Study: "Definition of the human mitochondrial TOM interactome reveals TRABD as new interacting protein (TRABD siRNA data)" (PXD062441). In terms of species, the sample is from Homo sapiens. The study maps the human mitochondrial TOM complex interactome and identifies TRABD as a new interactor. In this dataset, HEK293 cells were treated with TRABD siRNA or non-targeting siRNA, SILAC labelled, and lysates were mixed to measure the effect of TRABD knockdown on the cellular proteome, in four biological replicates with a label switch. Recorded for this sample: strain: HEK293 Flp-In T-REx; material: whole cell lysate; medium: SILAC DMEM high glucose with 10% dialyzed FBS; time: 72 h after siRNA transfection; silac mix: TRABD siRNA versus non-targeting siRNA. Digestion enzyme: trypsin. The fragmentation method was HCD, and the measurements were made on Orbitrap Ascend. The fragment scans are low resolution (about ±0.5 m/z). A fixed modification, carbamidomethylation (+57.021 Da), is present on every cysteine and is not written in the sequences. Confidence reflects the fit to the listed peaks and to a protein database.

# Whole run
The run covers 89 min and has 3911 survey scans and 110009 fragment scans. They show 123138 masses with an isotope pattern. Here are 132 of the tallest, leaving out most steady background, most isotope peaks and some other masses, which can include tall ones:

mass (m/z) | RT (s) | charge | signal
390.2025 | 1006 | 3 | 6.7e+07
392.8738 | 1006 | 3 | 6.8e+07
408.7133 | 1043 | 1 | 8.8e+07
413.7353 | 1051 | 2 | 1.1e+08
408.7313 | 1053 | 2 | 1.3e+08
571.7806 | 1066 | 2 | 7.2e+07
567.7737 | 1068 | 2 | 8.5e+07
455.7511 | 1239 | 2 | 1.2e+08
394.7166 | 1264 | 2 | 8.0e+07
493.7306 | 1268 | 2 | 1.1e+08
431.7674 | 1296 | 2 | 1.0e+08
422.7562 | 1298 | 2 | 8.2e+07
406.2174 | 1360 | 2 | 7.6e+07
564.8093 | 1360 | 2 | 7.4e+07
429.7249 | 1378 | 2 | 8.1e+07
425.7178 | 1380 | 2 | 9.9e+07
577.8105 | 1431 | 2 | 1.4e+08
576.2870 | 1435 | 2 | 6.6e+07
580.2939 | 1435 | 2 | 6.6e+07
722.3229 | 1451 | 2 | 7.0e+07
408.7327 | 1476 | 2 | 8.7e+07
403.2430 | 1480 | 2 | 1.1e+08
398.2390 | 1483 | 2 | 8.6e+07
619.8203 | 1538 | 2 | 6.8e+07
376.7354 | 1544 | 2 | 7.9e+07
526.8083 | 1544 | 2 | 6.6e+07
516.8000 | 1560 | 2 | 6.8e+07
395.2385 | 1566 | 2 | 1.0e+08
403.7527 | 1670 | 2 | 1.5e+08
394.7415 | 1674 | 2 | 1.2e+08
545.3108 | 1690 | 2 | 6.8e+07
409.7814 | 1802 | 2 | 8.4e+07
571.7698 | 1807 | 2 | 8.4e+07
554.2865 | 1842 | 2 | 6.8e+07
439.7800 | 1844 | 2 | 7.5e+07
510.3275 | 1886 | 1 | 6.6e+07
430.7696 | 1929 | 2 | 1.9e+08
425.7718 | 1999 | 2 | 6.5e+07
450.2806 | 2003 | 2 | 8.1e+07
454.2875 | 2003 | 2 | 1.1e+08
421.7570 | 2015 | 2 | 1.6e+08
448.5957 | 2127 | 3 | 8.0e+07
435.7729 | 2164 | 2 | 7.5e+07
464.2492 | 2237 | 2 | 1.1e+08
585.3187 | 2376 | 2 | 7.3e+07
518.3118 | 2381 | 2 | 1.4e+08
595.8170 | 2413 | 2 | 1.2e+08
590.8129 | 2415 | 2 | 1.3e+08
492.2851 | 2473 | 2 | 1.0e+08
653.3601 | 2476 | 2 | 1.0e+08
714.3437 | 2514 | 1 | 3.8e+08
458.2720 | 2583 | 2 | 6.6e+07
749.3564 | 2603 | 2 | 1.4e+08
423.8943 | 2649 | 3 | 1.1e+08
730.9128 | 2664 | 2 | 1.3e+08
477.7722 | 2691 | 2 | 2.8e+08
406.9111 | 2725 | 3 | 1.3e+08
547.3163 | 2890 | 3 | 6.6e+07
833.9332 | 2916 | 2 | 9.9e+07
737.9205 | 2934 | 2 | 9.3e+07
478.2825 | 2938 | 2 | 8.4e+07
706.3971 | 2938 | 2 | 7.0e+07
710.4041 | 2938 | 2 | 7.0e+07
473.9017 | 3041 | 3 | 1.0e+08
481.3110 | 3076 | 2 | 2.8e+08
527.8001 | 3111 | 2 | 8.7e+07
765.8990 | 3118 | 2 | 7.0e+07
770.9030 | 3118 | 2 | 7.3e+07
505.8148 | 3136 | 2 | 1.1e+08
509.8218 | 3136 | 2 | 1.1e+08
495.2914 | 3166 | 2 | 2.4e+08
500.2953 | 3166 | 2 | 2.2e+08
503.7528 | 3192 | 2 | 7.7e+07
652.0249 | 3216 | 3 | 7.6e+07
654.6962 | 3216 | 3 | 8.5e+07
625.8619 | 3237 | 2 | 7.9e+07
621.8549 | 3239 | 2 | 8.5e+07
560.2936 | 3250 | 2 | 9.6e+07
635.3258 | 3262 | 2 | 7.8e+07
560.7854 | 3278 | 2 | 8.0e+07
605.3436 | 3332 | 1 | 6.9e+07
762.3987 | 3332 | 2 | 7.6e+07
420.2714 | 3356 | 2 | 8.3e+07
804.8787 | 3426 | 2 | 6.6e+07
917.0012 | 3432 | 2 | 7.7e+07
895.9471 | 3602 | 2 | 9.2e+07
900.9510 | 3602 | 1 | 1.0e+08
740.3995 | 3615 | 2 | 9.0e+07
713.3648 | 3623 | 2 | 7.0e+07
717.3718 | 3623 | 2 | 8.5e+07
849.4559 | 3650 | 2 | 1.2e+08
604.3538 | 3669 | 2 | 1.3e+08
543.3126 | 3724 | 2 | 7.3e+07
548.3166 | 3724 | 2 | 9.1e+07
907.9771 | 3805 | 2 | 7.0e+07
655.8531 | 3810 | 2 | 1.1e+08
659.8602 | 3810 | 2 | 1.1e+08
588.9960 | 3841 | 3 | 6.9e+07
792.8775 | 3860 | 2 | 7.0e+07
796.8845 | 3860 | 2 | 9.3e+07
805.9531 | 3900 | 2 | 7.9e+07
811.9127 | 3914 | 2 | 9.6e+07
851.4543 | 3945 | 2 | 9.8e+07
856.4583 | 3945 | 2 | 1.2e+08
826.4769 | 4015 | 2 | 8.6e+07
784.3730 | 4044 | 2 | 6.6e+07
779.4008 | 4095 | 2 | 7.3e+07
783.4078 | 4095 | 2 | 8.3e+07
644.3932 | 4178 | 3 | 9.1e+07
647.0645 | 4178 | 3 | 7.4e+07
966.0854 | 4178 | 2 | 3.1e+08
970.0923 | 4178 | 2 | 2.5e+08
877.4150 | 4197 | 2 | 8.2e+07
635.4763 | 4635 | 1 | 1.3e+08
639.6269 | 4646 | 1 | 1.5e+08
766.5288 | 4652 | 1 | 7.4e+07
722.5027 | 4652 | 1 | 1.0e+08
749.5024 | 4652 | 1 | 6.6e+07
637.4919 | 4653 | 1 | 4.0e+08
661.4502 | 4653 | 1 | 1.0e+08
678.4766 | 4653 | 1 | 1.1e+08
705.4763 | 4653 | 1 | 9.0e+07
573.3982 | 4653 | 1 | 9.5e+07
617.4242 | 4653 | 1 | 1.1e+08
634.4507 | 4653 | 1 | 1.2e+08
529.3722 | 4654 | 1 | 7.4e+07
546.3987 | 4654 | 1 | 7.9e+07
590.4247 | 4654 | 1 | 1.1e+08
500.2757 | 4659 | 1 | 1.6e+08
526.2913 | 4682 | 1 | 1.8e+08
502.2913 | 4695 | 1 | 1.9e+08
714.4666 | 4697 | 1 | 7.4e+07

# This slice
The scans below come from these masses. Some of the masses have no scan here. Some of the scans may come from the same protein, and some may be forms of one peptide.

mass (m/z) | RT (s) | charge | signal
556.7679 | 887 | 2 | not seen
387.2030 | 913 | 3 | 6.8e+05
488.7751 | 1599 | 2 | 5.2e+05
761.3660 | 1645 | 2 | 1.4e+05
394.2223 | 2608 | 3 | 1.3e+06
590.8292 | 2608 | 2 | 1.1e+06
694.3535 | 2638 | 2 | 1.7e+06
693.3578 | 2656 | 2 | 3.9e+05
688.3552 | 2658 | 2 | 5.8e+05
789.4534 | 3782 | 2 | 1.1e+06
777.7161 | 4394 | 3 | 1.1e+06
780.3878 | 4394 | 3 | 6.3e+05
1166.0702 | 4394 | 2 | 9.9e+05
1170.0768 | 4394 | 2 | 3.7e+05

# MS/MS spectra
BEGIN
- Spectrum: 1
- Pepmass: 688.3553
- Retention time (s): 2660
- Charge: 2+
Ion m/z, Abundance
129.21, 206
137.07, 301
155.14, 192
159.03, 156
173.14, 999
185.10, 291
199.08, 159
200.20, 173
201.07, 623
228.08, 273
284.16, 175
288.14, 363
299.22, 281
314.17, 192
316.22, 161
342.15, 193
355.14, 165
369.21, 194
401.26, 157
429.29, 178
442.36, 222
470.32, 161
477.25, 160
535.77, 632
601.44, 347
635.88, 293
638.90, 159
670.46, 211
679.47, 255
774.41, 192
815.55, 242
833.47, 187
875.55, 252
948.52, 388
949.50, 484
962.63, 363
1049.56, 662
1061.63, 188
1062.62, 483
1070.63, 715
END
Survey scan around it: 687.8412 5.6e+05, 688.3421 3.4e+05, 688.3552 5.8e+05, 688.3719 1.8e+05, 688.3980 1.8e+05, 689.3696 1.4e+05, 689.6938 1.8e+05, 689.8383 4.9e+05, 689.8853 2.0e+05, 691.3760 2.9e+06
Candidate peptides:
1. LGGVSSTEELDIR 99%
From: E3 ubiquitin-protein ligase BRE1A (RNF20, Q5VTR2)
Peak labels:
* 288.14 = y2
* 774.41 = y6
* 875.55 = y7
* 962.63 = y8
* 1049.56 = y9
* 228.08 = b3
* 200.20 = a3
* 299.22 = a4
* 679.47 = precursor-18^2+

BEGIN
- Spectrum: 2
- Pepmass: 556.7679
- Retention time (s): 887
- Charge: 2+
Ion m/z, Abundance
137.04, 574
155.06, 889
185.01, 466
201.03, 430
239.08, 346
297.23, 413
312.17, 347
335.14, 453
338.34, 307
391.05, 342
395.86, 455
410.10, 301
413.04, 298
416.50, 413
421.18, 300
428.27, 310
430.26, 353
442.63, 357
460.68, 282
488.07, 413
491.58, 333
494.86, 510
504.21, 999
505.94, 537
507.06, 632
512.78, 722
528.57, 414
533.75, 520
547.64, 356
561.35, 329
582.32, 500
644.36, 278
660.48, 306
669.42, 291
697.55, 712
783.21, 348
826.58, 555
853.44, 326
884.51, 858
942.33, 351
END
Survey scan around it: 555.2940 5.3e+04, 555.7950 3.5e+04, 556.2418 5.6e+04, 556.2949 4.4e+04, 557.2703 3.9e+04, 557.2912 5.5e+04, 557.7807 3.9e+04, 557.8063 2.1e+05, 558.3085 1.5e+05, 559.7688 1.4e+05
Candidate peptides:
1. ASQEDANEIK[Label:13C(6)15N(2)] 60%
From: E3 ubiquitin-protein ligase BRE1A (RNF20, Q5VTR2), if the peptide is right
Peak labels:
* 155.06 = y1
* 582.32 = y5
* 697.55 = y6
* 826.58 = y7
* 416.50 = b4
* 547.64 = precursor-18^2+

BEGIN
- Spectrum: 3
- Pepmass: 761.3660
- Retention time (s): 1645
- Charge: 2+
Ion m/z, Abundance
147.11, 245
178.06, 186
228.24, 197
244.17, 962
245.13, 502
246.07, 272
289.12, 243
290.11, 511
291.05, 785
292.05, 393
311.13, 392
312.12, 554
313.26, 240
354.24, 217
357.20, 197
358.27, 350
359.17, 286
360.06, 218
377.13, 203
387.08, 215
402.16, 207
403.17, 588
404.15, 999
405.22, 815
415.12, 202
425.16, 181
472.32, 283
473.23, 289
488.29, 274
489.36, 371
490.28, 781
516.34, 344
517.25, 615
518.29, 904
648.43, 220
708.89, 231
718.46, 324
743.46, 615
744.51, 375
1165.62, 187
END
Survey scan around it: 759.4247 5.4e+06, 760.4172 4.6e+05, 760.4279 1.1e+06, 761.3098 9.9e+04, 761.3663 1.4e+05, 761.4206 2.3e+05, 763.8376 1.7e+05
Candidate peptides: no confident match

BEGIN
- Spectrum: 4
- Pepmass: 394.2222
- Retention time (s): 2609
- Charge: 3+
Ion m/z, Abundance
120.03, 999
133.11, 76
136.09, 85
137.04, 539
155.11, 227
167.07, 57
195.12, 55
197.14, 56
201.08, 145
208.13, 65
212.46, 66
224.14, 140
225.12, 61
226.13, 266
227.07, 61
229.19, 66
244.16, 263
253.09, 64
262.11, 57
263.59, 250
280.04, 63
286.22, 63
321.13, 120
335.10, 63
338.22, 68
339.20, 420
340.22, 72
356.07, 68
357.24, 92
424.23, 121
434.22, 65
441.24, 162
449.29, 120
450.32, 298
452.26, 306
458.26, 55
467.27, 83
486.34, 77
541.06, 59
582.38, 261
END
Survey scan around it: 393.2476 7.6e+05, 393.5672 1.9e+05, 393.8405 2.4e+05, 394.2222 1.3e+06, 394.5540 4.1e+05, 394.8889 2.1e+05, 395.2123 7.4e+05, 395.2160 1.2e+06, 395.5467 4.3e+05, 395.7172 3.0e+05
Candidate peptides:
1. SK[Label:13C(6)15N(2)]DIFDQLAK[Label:13C(6)15N(2)] 99%
From: DNA replication licensing factor MCM3 (MCM3, P25205)
Peak labels:
* 155.11 = y1
* 226.13 = y2
* 467.27 = y4
* 582.38 = y5
* 224.14 = b2
* 452.26 = b4
* 137.04 = y1-18
* 208.13 = y2-18
* 449.29 = y4-18
* 450.32 = y4-17
* 434.22 = b4-18
* 424.23 = a4
* 321.13 = b3-18 or y3-18
* 339.20 = y3 or b3
* 120.03 = imm. F

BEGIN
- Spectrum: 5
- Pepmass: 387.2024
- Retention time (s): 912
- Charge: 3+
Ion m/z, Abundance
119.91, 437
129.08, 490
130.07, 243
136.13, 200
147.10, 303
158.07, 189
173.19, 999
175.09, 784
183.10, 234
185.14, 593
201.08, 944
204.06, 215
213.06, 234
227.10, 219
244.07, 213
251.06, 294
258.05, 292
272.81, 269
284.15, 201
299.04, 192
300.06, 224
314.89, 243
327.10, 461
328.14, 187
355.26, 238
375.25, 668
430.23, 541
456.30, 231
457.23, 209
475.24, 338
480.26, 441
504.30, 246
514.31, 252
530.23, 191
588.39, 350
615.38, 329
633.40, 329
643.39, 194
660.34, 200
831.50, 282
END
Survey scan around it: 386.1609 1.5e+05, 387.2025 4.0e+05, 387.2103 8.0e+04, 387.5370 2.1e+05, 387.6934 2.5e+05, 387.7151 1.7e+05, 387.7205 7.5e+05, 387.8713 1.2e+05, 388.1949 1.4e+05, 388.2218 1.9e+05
Candidate peptides:
1. PDSKVEEDLK 75%
Peak labels:
* 147.10 = y1
* 375.25 = y3
* 504.30 = y4
* 633.40 = y5
* 355.26 = y9^3+
* 213.06 = b2
* 300.06 = b3
* 129.08 = y1-18
* 185.14 = a2

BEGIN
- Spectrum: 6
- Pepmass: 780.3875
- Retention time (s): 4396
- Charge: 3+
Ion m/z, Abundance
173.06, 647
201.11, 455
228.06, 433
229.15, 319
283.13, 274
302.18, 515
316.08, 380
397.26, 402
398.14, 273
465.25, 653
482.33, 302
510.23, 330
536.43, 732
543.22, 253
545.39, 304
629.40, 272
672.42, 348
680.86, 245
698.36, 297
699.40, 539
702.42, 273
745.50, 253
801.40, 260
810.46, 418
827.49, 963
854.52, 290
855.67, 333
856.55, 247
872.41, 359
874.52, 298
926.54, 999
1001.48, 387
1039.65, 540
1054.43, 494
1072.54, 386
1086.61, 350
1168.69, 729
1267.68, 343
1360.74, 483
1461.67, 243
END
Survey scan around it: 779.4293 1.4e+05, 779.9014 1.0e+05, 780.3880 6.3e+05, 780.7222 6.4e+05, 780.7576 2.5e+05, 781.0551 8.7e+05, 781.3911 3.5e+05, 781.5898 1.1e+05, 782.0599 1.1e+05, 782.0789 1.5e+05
Candidate peptides:
1. TVDLQDAEEAVELVQYAYFK[Label:13C(6)15N(2)] 99%
From: DNA replication licensing factor MCM3 (MCM3, P25205)
Peak labels:
* 302.18 = y2
* 465.25 = y3
* 536.43 = y4
* 699.40 = y5
* 827.49 = y6
* 926.54 = y7
* 1039.65 = y8
* 1168.69 = y9
* 1267.68 = y10
* 201.11 = b2
* 316.08 = b3
* 672.42 = b6
* 872.41 = b8
* 1001.48 = b9
* 1072.54 = b10
* 810.46 = y6-17
* 854.52 = b8-18
* 698.36 = b13-18^2+
* 173.06 = a2

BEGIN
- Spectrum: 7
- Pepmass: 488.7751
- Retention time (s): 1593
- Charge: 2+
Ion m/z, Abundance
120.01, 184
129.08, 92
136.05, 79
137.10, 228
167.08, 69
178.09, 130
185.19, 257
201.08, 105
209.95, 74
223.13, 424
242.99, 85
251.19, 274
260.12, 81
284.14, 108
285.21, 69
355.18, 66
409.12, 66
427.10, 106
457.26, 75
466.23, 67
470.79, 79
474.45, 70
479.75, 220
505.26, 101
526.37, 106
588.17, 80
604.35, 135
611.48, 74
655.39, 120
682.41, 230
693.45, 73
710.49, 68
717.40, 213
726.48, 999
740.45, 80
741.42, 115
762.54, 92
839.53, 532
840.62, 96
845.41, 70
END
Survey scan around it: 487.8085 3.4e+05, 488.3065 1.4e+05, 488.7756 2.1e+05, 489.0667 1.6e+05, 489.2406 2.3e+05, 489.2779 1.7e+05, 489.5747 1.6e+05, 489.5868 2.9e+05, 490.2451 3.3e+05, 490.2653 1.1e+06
Candidate peptides:
1. HLAEVLER[Label:13C(6)15N(4)] 99%
From: E3 ubiquitin-protein ligase BRE1A (RNF20, Q5VTR2)
Peak labels:
* 185.19 = y1
* 526.37 = y4
* 655.39 = y5
* 726.48 = y6
* 839.53 = y7
* 251.19 = b2
* 167.08 = y1-18
* 223.13 = a2
* 479.75 = precursor-18^2+
* 840.62 = y7 M+1

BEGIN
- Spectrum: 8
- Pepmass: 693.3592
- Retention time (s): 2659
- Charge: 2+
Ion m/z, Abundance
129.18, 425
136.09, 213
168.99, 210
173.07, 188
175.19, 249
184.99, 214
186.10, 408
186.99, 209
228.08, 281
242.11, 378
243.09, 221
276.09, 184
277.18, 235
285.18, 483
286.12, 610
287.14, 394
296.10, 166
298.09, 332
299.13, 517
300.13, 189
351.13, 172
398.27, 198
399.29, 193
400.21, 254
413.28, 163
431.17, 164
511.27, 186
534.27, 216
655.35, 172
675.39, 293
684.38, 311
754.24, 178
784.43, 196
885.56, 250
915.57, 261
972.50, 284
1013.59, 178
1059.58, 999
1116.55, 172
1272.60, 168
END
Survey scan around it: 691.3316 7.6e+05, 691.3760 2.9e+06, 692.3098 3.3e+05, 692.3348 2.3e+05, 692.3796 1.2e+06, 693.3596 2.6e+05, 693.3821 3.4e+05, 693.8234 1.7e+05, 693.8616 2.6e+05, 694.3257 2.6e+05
Against scan 1, the neutral mass is about 10.01 Da heavier. Recurring here: that scan's b3. Moved by the same mass: scan 1's y2 to 298.09, y6 to 784.43, y7 to 885.56, y8 to 972.50, y9 to 1059.58.
Candidate peptides:
1. LGGVSSTEELDIR[Label:13C(6)15N(4)] 99%
From: E3 ubiquitin-protein ligase BRE1A (RNF20, Q5VTR2)
Peak labels:
* 184.99 = y1
* 298.09 = y2
* 413.28 = y3
* 655.35 = y5
* 784.43 = y6
* 885.56 = y7
* 972.50 = y8
* 1059.58 = y9
* 1272.60 = y12
* 228.08 = b3
* 299.13 = a4
* 684.38 = precursor-18^2+

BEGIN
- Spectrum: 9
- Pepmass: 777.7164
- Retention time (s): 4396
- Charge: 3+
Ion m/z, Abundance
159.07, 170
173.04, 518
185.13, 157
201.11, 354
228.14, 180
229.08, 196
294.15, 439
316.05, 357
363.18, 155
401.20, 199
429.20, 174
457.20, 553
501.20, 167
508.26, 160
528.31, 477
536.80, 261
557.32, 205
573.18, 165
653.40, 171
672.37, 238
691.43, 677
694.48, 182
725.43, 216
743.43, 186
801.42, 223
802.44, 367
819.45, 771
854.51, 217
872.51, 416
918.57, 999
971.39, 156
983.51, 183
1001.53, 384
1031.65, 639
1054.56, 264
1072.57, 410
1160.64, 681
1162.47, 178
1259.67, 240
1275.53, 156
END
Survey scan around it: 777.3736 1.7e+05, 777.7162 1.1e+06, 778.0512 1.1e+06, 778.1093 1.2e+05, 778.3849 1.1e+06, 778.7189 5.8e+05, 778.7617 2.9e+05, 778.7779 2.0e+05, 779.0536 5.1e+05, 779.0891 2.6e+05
Compared with scan 6, the neutral mass is about 8.01 Da lighter. Recurring here: that scan's b2, b3, b6, b8, b9 and b10. Moved by the same mass: that scan's y2 to 294.15, y3 to 457.20, y4 to 528.31, y5 to 691.43, y6 to 819.45.
Candidate peptides:
1. TVDLQDAEEAVELVQYAYFK 99%
From: DNA replication licensing factor MCM3 (MCM3, P25205)
Peak labels:
* 294.15 = y2
* 457.20 = y3
* 229.08 = y3^2+
* 528.31 = y4
* 691.43 = y5
* 819.45 = y6
* 918.57 = y7
* 1031.65 = y8
* 1160.64 = y9
* 1259.67 = y10
* 201.11 = b2
* 316.05 = b3
* 429.20 = b4
* 557.32 = b5
* 672.37 = b6
* 743.43 = b7
* 872.51 = b8
* 1001.53 = b9
* 1072.57 = b10
* 536.80 = b10^2+
* 801.42 = y6-18
* 802.44 = y6-17
* 725.43 = b7-18
* 854.51 = b8-18
* 983.51 = b9-18
* 1054.56 = b10-18
* 173.04 = a2
* 401.20 = a4 or y6-18^2+

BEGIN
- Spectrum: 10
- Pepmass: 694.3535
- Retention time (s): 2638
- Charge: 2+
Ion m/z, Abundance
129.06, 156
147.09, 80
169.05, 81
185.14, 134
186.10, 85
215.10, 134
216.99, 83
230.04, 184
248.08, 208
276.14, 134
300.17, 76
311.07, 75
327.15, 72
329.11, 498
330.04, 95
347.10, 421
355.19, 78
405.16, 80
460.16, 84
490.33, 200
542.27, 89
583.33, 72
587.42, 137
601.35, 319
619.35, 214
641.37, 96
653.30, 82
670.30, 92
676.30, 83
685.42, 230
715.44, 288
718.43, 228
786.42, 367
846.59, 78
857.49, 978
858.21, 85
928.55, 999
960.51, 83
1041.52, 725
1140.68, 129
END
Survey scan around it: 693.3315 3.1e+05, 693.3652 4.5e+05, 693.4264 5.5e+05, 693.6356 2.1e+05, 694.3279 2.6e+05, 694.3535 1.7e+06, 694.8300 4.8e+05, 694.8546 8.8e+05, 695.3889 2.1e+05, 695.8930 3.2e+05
Candidate peptides:
1. CSVLAAANPVYGR[Label:13C(6)15N(4)] 99%
From: DNA replication licensing factor MCM3 (MCM3, P25205)
Peak labels:
* 185.14 = y1
* 405.16 = y3
* 601.35 = y5
* 715.44 = y6
* 786.42 = y7
* 857.49 = y8
* 928.55 = y9
* 1041.52 = y10
* 1140.68 = y11
* 248.08 = b2
* 347.10 = b3
* 460.16 = b4
* 583.33 = y5-18
* 230.04 = b2-18
* 329.11 = b3-18
* 685.42 = precursor-18^2+

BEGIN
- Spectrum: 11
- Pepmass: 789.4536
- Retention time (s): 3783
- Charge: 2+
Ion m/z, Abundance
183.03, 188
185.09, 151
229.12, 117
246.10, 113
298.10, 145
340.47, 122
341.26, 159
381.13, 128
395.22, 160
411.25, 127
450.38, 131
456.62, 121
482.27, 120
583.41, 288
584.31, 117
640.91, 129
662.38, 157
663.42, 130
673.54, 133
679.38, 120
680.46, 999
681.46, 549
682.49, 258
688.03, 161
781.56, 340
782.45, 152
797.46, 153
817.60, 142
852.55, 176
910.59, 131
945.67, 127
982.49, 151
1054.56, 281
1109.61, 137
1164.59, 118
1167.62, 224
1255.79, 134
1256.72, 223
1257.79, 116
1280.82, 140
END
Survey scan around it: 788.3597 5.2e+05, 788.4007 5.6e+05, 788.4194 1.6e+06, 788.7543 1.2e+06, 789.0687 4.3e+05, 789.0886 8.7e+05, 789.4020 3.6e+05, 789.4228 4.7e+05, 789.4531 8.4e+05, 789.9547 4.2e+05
Candidate peptides:
1. SPILLGSLAHQIYR[Label:13C(6)15N(4)] 99%
From: 3-hydroxyisobutyrate dehydrogenase, mitochondrial (HIBADH, P31937)
Peak labels:
* 797.46 = y6
* 910.59 = y7
* 1054.56 = y9
* 1167.62 = y10
* 1280.82 = y11
* 640.91 = y11^2+
* 298.10 = b3
* 411.25 = b4
* 781.56 = b8
* 852.55 = b9
* 185.09 = y1 or b2
* 782.45 = b8 M+1

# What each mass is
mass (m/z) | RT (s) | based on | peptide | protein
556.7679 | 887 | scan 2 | ASQEDANEIK[Label:13C(6)15N(2)] (uncertain) | RNF20, if the peptide is right
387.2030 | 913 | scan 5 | PDSKVEEDLK (uncertain) | -
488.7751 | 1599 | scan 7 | HLAEVLER[Label:13C(6)15N(4)] | RNF20
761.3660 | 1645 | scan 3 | unlabelled | -
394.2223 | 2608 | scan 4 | SK[Label:13C(6)15N(2)]DIFDQLAK[Label:13C(6)15N(2)] | MCM3
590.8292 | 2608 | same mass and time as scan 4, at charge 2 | SK[Label:13C(6)15N(2)]DIFDQLAK[Label:13C(6)15N(2)] | MCM3
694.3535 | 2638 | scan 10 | CSVLAAANPVYGR[Label:13C(6)15N(4)] | MCM3
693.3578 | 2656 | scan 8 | LGGVSSTEELDIR[Label:13C(6)15N(4)] | RNF20
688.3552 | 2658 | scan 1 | LGGVSSTEELDIR | RNF20
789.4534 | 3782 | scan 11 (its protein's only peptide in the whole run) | SPILLGSLAHQIYR[Label:13C(6)15N(4)] | HIBADH (rests on one peptide)
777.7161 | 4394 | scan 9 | TVDLQDAEEAVELVQYAYFK | MCM3
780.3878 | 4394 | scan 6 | TVDLQDAEEAVELVQYAYFK[Label:13C(6)15N(2)] | MCM3
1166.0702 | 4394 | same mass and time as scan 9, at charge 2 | TVDLQDAEEAVELVQYAYFK | MCM3
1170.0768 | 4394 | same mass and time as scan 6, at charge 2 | TVDLQDAEEAVELVQYAYFK[Label:13C(6)15N(2)] | MCM3

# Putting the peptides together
- Scans 1, 7 and 8: 2 peptides of E3 ubiquitin-protein ligase BRE1A (RNF20, Q5VTR2). These scans cover residues 37-49 and 291-298 of its 975 residues. Scan 2 may belong here too.
- Scans 4, 6, 9 and 10: 3 peptides of DNA replication licensing factor MCM3 (MCM3, P25205). These scans cover residues 292-301, 446-458 and 636-655 of its 808 residues.